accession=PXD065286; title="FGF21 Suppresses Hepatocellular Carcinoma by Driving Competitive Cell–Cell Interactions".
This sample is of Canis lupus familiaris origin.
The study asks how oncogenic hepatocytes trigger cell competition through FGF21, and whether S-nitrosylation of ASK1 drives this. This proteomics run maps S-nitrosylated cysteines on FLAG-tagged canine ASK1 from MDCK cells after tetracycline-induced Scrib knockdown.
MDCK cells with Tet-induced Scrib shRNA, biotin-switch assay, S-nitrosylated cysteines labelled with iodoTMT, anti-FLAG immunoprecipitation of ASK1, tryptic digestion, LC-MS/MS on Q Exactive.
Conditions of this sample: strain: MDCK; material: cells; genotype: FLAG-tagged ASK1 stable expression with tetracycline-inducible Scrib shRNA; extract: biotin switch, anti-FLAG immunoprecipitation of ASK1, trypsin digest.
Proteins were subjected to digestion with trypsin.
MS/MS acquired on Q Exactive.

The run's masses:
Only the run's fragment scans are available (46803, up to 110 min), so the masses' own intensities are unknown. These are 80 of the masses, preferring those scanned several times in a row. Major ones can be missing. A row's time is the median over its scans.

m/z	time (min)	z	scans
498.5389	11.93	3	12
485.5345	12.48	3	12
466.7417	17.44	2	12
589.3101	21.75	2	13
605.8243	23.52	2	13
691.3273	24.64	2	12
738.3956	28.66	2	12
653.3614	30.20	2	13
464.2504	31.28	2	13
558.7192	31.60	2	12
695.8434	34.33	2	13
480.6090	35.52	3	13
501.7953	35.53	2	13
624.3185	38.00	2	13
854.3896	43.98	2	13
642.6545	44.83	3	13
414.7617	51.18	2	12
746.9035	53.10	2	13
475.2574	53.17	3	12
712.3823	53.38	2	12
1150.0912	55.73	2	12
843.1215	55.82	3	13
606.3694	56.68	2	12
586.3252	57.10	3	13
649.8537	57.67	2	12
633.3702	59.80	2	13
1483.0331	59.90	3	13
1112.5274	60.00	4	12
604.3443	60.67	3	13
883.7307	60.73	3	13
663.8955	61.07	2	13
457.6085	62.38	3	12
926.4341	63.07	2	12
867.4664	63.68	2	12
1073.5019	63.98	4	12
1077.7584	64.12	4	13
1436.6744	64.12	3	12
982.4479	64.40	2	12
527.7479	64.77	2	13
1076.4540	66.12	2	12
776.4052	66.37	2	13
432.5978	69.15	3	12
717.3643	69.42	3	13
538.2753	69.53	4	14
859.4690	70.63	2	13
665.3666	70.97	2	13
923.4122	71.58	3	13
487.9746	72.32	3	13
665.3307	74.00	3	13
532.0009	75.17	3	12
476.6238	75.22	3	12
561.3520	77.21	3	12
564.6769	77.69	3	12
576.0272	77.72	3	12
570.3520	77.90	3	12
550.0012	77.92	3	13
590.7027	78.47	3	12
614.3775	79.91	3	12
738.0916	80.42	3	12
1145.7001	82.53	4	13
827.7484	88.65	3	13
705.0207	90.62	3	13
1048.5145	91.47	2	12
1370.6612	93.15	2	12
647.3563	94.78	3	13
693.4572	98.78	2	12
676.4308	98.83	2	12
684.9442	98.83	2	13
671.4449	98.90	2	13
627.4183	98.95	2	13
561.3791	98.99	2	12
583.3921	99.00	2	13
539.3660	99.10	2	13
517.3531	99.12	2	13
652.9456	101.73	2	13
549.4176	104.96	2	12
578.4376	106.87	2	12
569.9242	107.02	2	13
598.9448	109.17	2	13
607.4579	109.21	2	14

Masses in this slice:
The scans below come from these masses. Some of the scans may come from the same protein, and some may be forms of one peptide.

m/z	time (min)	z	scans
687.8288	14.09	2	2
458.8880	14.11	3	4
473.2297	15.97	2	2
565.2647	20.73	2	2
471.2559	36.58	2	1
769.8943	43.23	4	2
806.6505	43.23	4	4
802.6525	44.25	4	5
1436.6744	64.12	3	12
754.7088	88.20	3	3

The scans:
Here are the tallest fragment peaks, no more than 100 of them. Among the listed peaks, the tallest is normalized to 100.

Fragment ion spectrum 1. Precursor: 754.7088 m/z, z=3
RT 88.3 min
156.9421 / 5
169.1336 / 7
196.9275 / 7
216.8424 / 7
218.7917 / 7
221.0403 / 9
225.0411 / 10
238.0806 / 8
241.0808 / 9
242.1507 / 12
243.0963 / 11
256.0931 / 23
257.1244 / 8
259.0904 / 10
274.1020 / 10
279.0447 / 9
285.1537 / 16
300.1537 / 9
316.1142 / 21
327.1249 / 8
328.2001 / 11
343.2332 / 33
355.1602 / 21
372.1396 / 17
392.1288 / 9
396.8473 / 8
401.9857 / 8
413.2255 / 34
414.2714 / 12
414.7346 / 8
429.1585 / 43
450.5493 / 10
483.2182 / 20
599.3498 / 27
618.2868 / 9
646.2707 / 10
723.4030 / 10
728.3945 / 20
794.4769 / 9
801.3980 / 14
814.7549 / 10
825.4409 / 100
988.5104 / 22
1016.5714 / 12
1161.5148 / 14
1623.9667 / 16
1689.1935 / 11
What it could be:
1. DGTVLC[+45.9877]ELINGLYPEGQAPVK 90%
Fragment assignments:
- b3-H2O, 256.0931
- int(GQA), 257.1244
- b3, 274.1020
- int(C[+45.9877]E), 279.0447
- int(ING), 285.1537
- y3, 343.2332
- b4-H2O, 355.1602
- int(LC[+45.9877]E), 392.1288
- y8++, 413.2255
- y4, 414.2714
- int(PEGQA), 483.2182
- y6, 599.3498
- y7, 728.3945
- y8, 825.4409
- y9, 988.5104
- b11, 1161.5148

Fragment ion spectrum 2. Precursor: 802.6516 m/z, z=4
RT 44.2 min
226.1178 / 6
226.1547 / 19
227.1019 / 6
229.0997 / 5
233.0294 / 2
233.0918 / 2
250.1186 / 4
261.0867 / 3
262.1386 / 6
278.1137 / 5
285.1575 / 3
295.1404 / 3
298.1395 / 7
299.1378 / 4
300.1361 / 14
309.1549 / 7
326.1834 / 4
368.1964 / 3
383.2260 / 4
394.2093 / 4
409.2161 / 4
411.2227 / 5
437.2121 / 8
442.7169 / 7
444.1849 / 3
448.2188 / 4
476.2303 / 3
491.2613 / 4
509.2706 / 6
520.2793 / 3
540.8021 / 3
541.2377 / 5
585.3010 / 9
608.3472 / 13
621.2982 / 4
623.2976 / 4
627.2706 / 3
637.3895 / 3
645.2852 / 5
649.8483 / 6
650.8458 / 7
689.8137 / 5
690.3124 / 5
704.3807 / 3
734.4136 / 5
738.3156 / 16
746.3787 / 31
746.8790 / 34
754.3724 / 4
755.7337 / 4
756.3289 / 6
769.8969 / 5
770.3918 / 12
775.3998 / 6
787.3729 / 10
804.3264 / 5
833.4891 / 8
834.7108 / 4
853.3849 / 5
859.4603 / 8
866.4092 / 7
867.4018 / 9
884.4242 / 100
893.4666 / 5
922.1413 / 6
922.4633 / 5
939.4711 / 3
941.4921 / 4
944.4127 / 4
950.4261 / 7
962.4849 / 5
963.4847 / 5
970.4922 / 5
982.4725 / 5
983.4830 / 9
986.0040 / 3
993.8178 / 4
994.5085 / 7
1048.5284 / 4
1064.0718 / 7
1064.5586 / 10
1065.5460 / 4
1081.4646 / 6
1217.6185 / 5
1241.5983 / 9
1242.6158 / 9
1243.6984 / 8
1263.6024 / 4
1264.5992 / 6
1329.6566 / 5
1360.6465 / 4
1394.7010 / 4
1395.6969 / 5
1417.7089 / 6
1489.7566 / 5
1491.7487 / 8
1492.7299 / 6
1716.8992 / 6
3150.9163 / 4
What it could be:
1. MPAGSSSGTPAHPEALPKPPNSLVPPNQWDK 99%
Fragment assignments:
- int(PAG), 226.1178
- b2, 229.0997
- y2, 262.1386
- int(PEA), 298.1395
- b3, 300.1361
- int(PPN), 309.1549
- int(PEAL), 411.2227
- int(PPNQ), 437.2121
- y7++, 442.7169
- b5, 444.1849
- y3, 448.2188
- int(PPNSL), 509.2706
- b12++, 541.2377
- b14-H2O++, 645.2852
- b15++, 689.8137
- y5, 690.3124
- int(PPNQWD), 738.3156
- y13++, 746.3787
- y13++ isotope, 746.8790
- b24+++, 775.3998
- y6, 787.3729
- y7-H2O, 866.4092
- y7-NH3, 867.4018
- y7, 884.4242
- y26+++, 922.1413
- b11, 944.4127
- y8, 983.4830
- y29+++, 993.8178
- y19++, 1064.0718
- b12, 1081.4646
- y12, 1394.7010
- y12 isotope, 1395.6969
- y27-NH3++, 1417.7089
- y13, 1491.7487
- y15, 1716.8992

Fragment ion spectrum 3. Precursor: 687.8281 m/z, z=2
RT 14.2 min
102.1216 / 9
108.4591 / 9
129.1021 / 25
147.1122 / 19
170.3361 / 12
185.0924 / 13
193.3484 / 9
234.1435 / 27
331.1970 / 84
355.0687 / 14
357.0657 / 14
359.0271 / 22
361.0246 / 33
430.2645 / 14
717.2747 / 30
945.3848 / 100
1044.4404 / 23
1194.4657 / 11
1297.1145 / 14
What it could be:
1. ASDRDGDLDVPSK 90%
Fragment assignments:
- y1-H2O, 129.1021
- y1, 147.1122
- int(PS), 185.0924
- y2, 234.1435
- y3, 331.1970
- y4, 430.2645
- b7, 717.2747
- b9, 945.3848

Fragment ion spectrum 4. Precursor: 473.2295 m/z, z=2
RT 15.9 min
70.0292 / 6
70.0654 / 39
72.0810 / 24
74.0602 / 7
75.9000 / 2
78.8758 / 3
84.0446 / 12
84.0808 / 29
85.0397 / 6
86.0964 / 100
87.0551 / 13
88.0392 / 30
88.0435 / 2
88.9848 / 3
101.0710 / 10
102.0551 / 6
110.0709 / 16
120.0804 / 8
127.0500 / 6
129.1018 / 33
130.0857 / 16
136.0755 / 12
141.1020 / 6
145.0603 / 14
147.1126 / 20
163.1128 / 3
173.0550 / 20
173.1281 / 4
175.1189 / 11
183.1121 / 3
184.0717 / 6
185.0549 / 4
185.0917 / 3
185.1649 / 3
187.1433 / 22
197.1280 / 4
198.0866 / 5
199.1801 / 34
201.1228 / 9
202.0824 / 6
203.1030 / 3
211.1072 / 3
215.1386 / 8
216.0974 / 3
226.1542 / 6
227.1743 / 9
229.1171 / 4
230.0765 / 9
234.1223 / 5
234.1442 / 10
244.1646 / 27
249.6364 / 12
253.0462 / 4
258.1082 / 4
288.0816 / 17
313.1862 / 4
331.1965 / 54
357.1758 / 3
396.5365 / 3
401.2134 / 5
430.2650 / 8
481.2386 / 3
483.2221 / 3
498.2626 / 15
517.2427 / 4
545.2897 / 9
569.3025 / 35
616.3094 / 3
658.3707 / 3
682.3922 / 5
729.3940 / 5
Relative to scan 3, this peptide measures about 429.20 Da lighter. Shared peaks include that scan's y1, y2, y3 and y4. Moved by the same mass: that scan's b7 to 288.0816 (b3 here).
What it could be:
1. DGDLDVPSK 99%
Fragment assignments:
- Imm-P, 70.0654
- Imm-V, 72.0810
- Imm-K-NH3, 84.0808
- Imm-L/I, 86.0964
- a1, 88.0392
- y1-H2O, 129.1018
- y1-NH3, 130.0857
- a2, 145.0603
- y1, 147.1126
- b2, 173.0550
- int(PS), 185.0917
- int(VP), 197.1280
- int(DL-CO), 201.1228
- int(DL), 229.1171
- y2, 234.1442
- b3, 288.0816
- y3-H2O, 313.1862
- y3, 331.1965
- y4, 430.2650
- y5, 545.2897
- y6, 658.3707

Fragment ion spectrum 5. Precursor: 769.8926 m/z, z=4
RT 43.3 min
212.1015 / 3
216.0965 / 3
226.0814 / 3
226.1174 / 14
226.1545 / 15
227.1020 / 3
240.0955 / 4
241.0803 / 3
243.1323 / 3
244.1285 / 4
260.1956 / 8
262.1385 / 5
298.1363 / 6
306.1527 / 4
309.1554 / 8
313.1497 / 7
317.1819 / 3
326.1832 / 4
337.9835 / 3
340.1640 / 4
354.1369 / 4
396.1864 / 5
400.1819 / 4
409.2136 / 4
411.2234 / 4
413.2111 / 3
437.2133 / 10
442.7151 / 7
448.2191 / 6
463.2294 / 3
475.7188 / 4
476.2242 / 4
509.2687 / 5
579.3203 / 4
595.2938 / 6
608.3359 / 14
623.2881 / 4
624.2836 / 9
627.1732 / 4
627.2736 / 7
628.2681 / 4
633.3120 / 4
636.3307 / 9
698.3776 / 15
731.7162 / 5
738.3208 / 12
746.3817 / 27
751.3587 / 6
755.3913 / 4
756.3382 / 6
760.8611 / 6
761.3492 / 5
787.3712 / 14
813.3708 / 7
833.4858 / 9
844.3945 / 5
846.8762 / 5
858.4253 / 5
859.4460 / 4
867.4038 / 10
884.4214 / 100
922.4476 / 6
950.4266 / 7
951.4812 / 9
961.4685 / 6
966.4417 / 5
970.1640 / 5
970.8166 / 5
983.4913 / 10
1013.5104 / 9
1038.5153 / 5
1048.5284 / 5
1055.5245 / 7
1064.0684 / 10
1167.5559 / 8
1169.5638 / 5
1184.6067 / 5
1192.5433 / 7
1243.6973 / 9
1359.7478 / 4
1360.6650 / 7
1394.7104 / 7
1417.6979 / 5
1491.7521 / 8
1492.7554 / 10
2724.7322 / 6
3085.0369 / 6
Compared with scan 2, this peptide measures about 131.04 Da lighter. Shared peaks include scan 2's y6, y7, y7++, y8, y12, y13, y13++ and y19++. Moved by the same mass, divided by the ion's charge: scan 2's b5 to 313.1497 (b4 here), b11 to 813.3708 (b10 here), b12 to 950.4266 (b11 here), b12++ to 475.7188 (b11++ here), b15++ to 624.2836 (b14++ here).
What it could be:
1. PAGSSSGTPAHPEALPKPPNSLVPPNQWDK 99%
Fragment assignments:
- int(PN), 212.1015
- y3-NH3++, 216.0965
- b3, 226.1174
- int(PK), 226.1545
- int(PE), 227.1020
- y2-H2O, 244.1285
- y2, 262.1385
- int(PEA), 298.1363
- int(PAH), 306.1527
- int(PPN), 309.1554
- b4, 313.1497
- int(PPNS), 396.1864
- b5, 400.1819
- int(PEAL), 411.2234
- int(PPNQ), 437.2133
- y7++, 442.7151
- y3, 448.2191
- b11++, 475.7188
- b11++ isotope, 476.2242
- int(PPNSL), 509.2687
- int(PPNSLV), 608.3359
- int(PPNQW), 623.2881
- b14++, 624.2836
- b8-H2O, 627.2736
- b23+++, 731.7162
- int(PPNQWD), 738.3208
- y13++, 746.3817
- y20+++, 755.3913
- y6, 787.3712
- b10, 813.3708
- y7-NH3, 867.4038
- y7, 884.4214
- b11, 950.4266
- y28+++, 970.1640
- y8, 983.4913
- b22-H2O++, 1038.5153
- y19++, 1064.0684
- y12, 1394.7104
- y27-NH3++, 1417.6979
- y13, 1491.7521
- y13 isotope, 1492.7554

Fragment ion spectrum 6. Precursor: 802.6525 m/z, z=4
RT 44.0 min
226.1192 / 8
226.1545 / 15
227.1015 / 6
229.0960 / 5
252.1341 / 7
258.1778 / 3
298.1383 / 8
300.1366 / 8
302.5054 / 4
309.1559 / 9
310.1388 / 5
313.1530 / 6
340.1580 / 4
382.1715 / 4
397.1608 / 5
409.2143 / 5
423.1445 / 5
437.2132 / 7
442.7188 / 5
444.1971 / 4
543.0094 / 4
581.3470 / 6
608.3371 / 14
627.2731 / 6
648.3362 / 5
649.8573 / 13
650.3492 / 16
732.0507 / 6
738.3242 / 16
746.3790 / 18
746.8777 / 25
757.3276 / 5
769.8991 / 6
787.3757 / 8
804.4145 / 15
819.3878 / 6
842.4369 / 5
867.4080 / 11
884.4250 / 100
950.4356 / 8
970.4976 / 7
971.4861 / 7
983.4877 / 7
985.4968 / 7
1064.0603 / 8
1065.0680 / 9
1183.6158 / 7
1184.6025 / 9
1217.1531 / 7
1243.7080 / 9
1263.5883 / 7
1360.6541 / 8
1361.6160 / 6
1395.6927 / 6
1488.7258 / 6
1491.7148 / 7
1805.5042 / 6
The same precursor as scan 2 and at about the same time. Shared peaks include scan 2's b2, b3, y6, y7, y7++, y8, y13++ and y19++.
What it could be:
1. MPAGSSSGTPAHPEALPKPPNSLVPPNQWDK 90%
Fragment assignments:
- int(PAG), 226.1192
- b2, 229.0960
- int(PEA), 298.1383
- b3, 300.1366
- int(PPN), 309.1559
- int(PAGS), 313.1530
- int(PPNQ), 437.2132
- y7++, 442.7188
- b5, 444.1971
- int(PPNSLV), 608.3371
- int(PPNQWD), 738.3242
- y13++, 746.3790
- y13++ isotope, 746.8777
- y6, 787.3757
- y7-NH3, 867.4080
- y7, 884.4250
- y8, 983.4877
- y19++, 1064.0603
- y10, 1183.6158
- b16, 1491.7148

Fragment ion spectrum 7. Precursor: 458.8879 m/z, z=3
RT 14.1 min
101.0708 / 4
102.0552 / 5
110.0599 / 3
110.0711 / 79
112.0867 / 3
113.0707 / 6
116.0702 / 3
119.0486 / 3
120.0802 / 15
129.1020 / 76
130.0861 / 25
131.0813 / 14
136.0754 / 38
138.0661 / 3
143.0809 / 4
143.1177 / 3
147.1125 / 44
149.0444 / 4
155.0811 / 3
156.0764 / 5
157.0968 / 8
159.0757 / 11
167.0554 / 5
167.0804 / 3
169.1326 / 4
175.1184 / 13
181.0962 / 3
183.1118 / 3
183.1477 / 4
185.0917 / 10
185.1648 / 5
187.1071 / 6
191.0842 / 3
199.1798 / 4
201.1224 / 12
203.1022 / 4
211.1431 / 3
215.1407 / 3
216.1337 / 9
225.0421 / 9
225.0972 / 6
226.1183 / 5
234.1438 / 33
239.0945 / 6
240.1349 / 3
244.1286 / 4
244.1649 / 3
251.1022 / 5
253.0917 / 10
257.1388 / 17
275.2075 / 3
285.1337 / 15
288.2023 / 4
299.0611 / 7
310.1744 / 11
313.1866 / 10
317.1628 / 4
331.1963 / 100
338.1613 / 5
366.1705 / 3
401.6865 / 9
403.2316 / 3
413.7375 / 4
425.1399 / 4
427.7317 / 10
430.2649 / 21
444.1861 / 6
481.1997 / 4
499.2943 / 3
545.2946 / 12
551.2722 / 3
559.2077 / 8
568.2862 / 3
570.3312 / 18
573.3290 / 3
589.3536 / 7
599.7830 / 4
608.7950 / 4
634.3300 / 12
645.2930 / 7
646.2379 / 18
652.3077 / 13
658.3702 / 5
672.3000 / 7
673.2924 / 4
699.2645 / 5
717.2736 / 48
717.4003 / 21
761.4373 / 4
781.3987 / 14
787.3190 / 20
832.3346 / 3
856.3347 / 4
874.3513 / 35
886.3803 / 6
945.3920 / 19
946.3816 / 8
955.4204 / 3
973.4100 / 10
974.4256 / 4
The same neutral mass as scan 3, at another charge and at about the same time. The peaks in common include that scan's b7, b9, y1, y2, y3 and y4.
What it could be:
1. ASDRDGDLDVPSK 99%
Fragment assignments:
- Imm-R-NH3, 112.0867
- y1-H2O, 129.1020
- y1-NH3, 130.0861
- a2, 131.0813
- y1, 147.1125
- y3-H2O++, 157.0968
- b2, 159.0757
- y2-H2O, 216.1337
- y2, 234.1438
- y3-H2O, 313.1866
- y3, 331.1963
- y4, 430.2649
- y5, 545.2946
- y10++, 551.2722
- y11-H2O++, 599.7830
- y11++, 608.7950
- y12++, 652.3077
- y6, 658.3702
- b7-H2O, 699.2645
- b7, 717.2736
- b9, 945.3920

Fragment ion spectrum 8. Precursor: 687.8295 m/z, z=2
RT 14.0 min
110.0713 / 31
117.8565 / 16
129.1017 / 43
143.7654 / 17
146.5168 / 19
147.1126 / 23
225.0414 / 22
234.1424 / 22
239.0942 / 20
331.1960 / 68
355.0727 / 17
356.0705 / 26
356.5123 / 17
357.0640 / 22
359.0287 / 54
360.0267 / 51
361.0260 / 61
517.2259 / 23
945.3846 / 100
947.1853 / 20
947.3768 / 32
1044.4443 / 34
Same neutral mass as scan 7, in a different charge state and at about the same time. The peaks in common include that scan's b9, y1, y2 and y3.
What it could be:
1. ASDRDGDLDVPSK 90%
Fragment assignments:
- y1-H2O, 129.1017
- y1, 147.1126
- y2, 234.1424
- y3, 331.1960
- b9, 945.3846
- b10, 1044.4443

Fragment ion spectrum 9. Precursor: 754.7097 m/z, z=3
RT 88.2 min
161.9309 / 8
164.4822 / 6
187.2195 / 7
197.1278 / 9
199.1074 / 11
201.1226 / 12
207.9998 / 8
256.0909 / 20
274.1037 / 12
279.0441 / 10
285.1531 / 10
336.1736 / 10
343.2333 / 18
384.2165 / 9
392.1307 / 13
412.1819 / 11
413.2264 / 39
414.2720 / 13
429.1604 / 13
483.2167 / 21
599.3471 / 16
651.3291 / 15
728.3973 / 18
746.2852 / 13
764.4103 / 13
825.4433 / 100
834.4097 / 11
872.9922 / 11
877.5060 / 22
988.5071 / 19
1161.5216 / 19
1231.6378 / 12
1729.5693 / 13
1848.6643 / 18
The same precursor as scan 1 and at about the same time. Shared peaks include scan 1's b11, y3, y4, y6, y7, y8, y8++ and y9.
What it could be:
1. DGTVLC[+45.9877]ELINGLYPEGQAPVK 90%
Fragment assignments:
- int(PV), 197.1278
- int(TV), 201.1226
- b3-H2O, 256.0909
- b3, 274.1037
- int(C[+45.9877]E), 279.0441
- int(ING), 285.1531
- y3, 343.2333
- int(LC[+45.9877]E), 392.1307
- int(PEGQ), 412.1819
- y8++, 413.2264
- y4, 414.2720
- int(PEGQA), 483.2167
- y6, 599.3471
- y7, 728.3973
- b7-H2O, 746.2852
- y8, 825.4433
- y9, 988.5071
- b11, 1161.5216

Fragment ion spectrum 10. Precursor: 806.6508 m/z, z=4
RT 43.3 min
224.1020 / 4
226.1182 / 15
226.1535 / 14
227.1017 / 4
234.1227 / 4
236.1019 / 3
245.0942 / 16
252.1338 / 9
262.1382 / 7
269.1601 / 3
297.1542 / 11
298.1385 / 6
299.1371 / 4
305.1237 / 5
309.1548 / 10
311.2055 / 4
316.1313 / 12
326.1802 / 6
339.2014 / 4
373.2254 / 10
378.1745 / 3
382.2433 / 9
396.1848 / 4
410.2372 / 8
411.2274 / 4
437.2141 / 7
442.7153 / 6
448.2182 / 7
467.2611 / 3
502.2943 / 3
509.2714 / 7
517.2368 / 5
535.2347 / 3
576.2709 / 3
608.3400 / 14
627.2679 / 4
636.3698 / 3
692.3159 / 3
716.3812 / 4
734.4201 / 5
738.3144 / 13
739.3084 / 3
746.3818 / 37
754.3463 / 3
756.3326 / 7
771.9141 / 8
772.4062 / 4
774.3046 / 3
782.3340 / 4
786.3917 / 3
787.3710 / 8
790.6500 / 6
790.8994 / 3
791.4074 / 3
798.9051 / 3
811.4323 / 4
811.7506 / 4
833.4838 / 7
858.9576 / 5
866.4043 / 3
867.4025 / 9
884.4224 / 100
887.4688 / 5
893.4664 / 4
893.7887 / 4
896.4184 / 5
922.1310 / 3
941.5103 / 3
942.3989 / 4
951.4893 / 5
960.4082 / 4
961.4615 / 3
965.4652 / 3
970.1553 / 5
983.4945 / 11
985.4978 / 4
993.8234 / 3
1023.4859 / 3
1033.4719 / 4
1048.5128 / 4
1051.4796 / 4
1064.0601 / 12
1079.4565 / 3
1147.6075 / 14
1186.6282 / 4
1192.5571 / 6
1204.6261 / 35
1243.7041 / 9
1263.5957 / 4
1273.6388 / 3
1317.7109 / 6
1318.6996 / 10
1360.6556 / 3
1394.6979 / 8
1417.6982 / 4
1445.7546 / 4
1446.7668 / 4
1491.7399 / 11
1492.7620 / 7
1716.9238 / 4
Compared with scan 6, this peptide measures about 15.99 Da heavier. Shared peaks include that scan's y6, y7, y7++, y8, y13++ and y19++. Shifted by that mass: scan 6's b2 to 245.0942, b3 to 316.1313.
What it could be:
1. M[Oxidation]PAGSSSGTPAHPEALPKPPNSLVPPNQWDK 99%
Fragment assignments:
- int(PAG), 226.1182
- int(PK), 226.1535
- int(PE), 227.1017
- b2, 245.0942
- b3-CH4SO, 252.1338
- y2, 262.1382
- int(PEA), 298.1385
- b4-CH4SO, 309.1548
- b3, 316.1313
- b5-CH4SO, 396.1848
- int(PPNQ), 437.2141
- y7++, 442.7153
- y3, 448.2182
- int(PPNSL), 509.2714
- y4, 576.2709
- int(PPNSLV), 608.3400
- b8-CH4SO, 627.2679
- int(PEALPK), 636.3698
- int(PPNQWD), 738.3144
- y13++, 746.3818
- b16++, 754.3463
- b9-H2O, 774.3046
- y6, 787.3710
- precursor-CH4SO++++, 790.6500
- precursor-CH4SO++++ isotope, 790.8994
- y22+++, 811.4323
- y15++, 858.9576
- y7-H2O, 866.4043
- y7-NH3, 867.4025
- y7, 884.4224
- y26+++, 922.1310
- b11-H2O, 942.3989
- b11, 960.4082
- y8-H2O, 965.4652
- y28+++, 970.1553
- y8, 983.4945
- y29+++, 993.8234
- b12-CH4SO, 1033.4719
- y19++, 1064.0601
- b12-H2O, 1079.4565
- y12, 1394.6979
- y27-NH3++, 1417.6982
- y13, 1491.7399
- y15, 1716.9238

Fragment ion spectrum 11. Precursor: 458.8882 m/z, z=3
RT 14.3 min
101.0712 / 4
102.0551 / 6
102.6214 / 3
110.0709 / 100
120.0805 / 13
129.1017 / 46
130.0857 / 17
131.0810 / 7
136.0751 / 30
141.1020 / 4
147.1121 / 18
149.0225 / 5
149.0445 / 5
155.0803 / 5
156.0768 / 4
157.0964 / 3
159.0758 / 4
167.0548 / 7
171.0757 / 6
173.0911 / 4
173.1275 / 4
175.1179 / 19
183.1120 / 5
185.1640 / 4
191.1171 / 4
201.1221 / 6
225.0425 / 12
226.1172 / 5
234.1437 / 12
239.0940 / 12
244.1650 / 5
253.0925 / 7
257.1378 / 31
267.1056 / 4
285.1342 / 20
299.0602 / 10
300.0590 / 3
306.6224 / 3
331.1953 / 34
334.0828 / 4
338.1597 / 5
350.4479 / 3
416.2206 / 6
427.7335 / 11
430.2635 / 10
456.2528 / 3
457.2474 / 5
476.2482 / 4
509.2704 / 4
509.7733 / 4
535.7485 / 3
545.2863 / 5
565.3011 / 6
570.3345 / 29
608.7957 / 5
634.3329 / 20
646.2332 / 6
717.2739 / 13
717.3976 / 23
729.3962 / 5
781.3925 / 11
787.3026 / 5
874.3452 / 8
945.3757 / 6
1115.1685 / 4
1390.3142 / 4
The same precursor as scan 7 and at about the same time. The peaks in common include scan 7's b7, b9, y1, y2, y3, y4, y5 and y11++.
What it could be:
1. ASDRDGDLDVPSK 99%
Fragment assignments:
- y1-H2O, 129.1017
- y1-NH3, 130.0857
- a2, 131.0810
- y1, 147.1121
- y3-H2O++, 157.0964
- b2, 159.0758
- y2, 234.1437
- y3, 331.1953
- y4, 430.2635
- y5, 545.2863
- y11++, 608.7957
- b7, 717.2739
- b9, 945.3757

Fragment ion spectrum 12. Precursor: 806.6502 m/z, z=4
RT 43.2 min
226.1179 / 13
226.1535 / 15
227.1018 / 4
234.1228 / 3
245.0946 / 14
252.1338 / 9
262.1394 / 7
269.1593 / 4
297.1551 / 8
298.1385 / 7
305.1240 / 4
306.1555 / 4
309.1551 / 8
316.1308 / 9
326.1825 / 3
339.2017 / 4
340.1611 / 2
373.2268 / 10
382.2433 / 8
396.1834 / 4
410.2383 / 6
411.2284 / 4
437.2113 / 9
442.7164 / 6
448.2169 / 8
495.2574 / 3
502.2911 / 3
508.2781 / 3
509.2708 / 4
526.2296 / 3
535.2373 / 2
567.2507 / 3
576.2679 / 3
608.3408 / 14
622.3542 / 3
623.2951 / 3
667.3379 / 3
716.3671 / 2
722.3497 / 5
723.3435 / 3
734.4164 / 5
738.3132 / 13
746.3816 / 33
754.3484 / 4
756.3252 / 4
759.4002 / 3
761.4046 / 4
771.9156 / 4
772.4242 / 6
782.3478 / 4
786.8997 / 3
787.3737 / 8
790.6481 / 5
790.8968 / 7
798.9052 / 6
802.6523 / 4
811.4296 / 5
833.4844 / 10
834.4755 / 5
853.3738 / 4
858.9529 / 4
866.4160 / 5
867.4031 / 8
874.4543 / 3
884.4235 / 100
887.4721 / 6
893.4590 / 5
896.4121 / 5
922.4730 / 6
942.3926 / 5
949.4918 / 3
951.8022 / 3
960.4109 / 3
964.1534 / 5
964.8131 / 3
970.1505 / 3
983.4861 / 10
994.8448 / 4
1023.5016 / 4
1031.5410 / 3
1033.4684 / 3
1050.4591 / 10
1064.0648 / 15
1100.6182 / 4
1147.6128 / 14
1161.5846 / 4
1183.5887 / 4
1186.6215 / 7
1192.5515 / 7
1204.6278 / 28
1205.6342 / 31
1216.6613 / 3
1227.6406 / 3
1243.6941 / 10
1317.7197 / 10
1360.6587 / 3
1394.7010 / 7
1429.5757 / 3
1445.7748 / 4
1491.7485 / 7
Same precursor as scan 10 and at about the same time. Recurring here: scan 10's y8, y12, y13, y13++, y15++, y19++, y22+++ and y28+++.
What it could be:
1. M[Oxidation]PAGSSSGTPAHPEALPKPPNSLVPPNQWDK 99%
Fragment assignments:
- int(PAG), 226.1179
- b2, 245.0946
- b3-CH4SO, 252.1338
- y2, 262.1394
- int(PEA), 298.1385
- int(PAH), 306.1555
- b4-CH4SO, 309.1551
- b3, 316.1308
- int(PNQ), 340.1611
- b5-CH4SO, 396.1834
- int(PPNQ), 437.2113
- y7++, 442.7164
- y3, 448.2169
- int(PEALP), 508.2781
- int(PPNSL), 509.2708
- y4, 576.2679
- int(PPNSLV), 608.3408
- int(PPNQW), 623.2951
- int(PPNQWD), 738.3132
- y13++, 746.3816
- b16++, 754.3484
- y6, 787.3737
- precursor-CH4SO++++, 790.6481
- precursor-CH4SO++++ isotope, 790.8968
- y22+++, 811.4296
- y15++, 858.9529
- y7-H2O, 866.4160
- y7-NH3, 867.4031
- y7, 884.4235
- b11-CH4SO, 896.4121
- b11-H2O, 942.3926
- b11, 960.4109
- y28+++, 970.1505
- y8, 983.4861
- b12-CH4SO, 1033.4684
- y19++, 1064.0648
- b24-H2O++, 1161.5846
- y10, 1183.5887
- y12, 1394.7010
- y13, 1491.7485

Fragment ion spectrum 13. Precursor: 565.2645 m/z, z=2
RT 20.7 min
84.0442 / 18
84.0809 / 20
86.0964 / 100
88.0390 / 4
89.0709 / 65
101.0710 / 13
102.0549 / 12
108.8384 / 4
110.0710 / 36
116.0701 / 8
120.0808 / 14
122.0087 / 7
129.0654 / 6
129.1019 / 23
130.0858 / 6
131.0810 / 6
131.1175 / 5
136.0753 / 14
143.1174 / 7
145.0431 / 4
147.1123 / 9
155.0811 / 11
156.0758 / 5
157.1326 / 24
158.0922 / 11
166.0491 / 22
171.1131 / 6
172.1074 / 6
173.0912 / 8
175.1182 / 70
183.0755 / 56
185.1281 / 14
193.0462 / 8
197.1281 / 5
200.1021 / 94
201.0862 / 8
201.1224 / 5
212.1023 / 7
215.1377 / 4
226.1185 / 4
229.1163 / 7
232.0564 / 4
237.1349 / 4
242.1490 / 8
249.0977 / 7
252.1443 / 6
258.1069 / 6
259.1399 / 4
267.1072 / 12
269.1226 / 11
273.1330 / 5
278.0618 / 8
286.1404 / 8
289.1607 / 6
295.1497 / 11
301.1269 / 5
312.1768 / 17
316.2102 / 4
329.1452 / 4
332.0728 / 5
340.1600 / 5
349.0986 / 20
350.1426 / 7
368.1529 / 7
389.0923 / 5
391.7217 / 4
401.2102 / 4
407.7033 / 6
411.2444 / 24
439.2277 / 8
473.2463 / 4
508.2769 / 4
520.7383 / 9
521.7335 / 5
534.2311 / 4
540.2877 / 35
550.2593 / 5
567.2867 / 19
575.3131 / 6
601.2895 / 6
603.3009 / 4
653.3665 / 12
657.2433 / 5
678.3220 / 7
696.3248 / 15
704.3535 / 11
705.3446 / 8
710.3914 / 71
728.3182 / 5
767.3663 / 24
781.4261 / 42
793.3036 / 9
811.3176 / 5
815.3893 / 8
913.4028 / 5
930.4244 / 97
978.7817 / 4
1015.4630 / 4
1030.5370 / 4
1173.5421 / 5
What it could be:
1. AQC[+45.9877]AGIEVHR 90%
Fragment assignments:
- Imm-E-H2O, 84.0442
- Imm-L/I, 86.0964
- Imm-Q, 101.0710
- Imm-E, 102.0549
- Imm-H, 110.0710
- int(AG), 129.0654
- int(GI-CO), 143.1174
- y1-NH3, 158.0922
- int(GI), 171.1131
- a2, 172.1074
- y1, 175.1182
- b2-NH3, 183.0755
- b2, 200.1021
- int(EV-CO), 201.1224
- int(EV), 229.1163
- int(VH), 237.1349
- int(AGI), 242.1490
- int(QC[+45.9877]), 278.0618
- y2-NH3, 295.1497
- y2, 312.1768
- b3-NH3, 332.0728
- b3, 349.0986
- y3, 411.2444
- y9-H2O++, 520.7383
- y4, 540.2877
- y5, 653.3665
- y6, 710.3914
- y7, 781.4261
- y8-NH3, 913.4028
- y8, 930.4244

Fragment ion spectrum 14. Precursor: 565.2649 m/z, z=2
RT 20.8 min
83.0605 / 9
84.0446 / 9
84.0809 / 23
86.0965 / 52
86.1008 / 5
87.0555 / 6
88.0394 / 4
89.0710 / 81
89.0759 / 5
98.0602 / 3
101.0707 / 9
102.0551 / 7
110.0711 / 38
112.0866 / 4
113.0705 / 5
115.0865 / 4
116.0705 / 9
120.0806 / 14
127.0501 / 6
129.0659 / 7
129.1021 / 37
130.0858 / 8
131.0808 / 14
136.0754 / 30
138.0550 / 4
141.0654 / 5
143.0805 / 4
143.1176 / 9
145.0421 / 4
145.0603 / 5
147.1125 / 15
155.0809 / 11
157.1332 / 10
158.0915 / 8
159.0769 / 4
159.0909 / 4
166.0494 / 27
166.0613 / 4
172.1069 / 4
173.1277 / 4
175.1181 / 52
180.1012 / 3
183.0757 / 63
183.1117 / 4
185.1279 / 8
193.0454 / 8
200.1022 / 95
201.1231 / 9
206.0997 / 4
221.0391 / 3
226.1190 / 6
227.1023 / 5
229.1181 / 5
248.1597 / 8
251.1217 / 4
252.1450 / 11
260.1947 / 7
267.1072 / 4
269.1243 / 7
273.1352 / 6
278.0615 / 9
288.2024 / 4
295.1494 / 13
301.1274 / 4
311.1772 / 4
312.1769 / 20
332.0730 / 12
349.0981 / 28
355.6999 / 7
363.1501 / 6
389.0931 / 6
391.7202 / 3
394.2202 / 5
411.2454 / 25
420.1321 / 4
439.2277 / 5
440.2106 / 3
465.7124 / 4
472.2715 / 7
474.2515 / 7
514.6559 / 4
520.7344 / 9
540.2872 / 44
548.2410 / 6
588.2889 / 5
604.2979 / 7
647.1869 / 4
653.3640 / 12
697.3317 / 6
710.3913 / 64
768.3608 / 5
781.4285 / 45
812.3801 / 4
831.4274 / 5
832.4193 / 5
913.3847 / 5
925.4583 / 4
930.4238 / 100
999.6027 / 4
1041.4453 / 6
Same precursor as scan 13 and at about the same time. Shared peaks include scan 13's y1, y2, y3, y4, y5, y6, y7 and y8.
What it could be:
1. AQC[+45.9877]AGIEVHR 90%
Fragment assignments:
- Imm-E-H2O, 84.0446
- Imm-L/I, 86.0965
- Imm-Q, 101.0707
- Imm-E, 102.0551
- Imm-H, 110.0711
- Imm-R-NH3, 112.0866
- int(AG), 129.0659
- y1-NH3, 158.0915
- a2, 172.1069
- y1, 175.1181
- b2-NH3, 183.0757
- int(C[+45.9877]A-CO), 193.0454
- b2, 200.1022
- int(EV-CO), 201.1231
- int(C[+45.9877]A), 221.0391
- int(EV), 229.1181
- int(QC[+45.9877]), 278.0615
- y2-NH3, 295.1494
- y2, 312.1769
- b3-NH3, 332.0730
- b3, 349.0981
- y6++, 355.6999
- y3-NH3, 394.2202
- y3, 411.2454
- b4, 420.1321
- y8++, 465.7124
- y9-H2O++, 520.7344
- y4, 540.2872
- y5, 653.3640
- y6, 710.3913
- y7, 781.4285
- y8, 930.4238

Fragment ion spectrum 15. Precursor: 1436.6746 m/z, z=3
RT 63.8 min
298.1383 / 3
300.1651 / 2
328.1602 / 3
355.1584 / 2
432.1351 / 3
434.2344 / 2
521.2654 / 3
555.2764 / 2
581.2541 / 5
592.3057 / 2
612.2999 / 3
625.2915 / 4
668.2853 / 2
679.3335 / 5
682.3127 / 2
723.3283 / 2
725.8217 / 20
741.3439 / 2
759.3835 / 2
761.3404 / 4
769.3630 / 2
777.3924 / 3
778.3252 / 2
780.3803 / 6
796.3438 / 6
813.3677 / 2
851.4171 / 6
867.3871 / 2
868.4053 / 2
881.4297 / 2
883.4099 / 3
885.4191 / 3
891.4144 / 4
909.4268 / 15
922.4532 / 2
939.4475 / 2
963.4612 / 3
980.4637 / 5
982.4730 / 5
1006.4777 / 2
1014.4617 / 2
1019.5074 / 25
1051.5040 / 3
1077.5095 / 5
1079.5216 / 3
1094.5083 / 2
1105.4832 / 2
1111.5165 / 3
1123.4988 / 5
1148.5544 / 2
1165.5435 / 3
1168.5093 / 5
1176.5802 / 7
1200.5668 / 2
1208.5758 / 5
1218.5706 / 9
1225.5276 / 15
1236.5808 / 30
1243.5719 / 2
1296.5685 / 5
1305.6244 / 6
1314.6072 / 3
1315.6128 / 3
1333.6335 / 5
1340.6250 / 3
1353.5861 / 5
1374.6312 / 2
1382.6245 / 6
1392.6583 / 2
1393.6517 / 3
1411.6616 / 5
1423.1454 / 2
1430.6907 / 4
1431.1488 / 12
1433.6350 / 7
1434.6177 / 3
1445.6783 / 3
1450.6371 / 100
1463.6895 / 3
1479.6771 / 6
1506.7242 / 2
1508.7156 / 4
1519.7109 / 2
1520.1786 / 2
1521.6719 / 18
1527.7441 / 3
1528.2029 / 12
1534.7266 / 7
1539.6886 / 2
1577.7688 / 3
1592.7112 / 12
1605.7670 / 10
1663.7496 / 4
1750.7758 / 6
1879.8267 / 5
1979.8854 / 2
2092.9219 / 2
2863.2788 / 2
What it could be: unknown

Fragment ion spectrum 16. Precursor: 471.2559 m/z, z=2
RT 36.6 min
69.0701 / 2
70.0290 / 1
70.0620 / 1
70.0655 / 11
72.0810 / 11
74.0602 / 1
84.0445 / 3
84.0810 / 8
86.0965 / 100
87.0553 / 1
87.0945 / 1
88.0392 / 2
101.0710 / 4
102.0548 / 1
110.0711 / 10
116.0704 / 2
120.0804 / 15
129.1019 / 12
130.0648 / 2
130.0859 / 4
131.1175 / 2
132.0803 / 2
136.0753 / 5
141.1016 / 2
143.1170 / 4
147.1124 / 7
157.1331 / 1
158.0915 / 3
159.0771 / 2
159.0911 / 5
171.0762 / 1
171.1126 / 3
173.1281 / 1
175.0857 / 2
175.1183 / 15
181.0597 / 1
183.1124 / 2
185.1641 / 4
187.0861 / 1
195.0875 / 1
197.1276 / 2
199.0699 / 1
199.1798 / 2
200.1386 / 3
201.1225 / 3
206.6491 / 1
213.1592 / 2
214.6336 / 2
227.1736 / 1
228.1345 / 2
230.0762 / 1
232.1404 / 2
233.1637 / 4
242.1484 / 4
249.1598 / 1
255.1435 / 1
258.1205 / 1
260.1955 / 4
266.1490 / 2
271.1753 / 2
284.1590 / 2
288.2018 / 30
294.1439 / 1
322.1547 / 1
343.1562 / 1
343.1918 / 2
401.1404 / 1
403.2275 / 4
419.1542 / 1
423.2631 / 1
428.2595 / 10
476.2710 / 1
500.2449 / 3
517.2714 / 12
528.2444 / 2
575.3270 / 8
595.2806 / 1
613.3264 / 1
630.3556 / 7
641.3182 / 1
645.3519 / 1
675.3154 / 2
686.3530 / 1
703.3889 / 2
What it could be:
1. VPEVNDLR 65%
Fragment assignments:
- Imm-P, 70.0655
- Imm-V, 72.0810
- Imm-E-H2O, 84.0445
- Imm-L/I, 86.0965
- Imm-N, 87.0553
- Imm-D, 88.0392
- Imm-E, 102.0548
- y1-NH3, 158.0915
- y1, 175.1183
- b2, 197.1276
- int(ND), 230.0762
- y2-NH3, 271.1753
- y2, 288.2018
- y3, 403.2275
- y4-NH3, 500.2449
- y4, 517.2714

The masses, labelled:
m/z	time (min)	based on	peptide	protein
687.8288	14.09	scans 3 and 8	ASDRDGDLDVPSK	GOLGA3
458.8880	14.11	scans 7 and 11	ASDRDGDLDVPSK	GOLGA3
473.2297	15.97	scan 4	DGDLDVPSK	GOLGA3
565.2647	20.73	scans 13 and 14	AQC[+45.9877]AGIEVHR	GOLGA3
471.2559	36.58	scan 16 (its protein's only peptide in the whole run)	VPEVNDLR (uncertain)	CHST1, if the peptide is right (rests on one peptide)
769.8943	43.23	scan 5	PAGSSSGTPAHPEALPKPPNSLVPPNQWDK	GOLGA3
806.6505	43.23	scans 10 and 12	M[Oxidation]PAGSSSGTPAHPEALPKPPNSLVPPNQWDK	GOLGA3
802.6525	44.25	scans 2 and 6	MPAGSSSGTPAHPEALPKPPNSLVPPNQWDK	GOLGA3
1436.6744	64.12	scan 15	unlabelled	-
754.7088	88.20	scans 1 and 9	DGTVLC[+45.9877]ELINGLYPEGQAPVK	TAGLN2

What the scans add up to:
- Scans 2, 3, 4, 5, 6, 7, 8, 10, 11, 12, 13 and 14: 5 peptides of Golgin A3 (GOLGA3, A0A8C0PBI3). These scans cover residues 4-57 of its 1498 residues.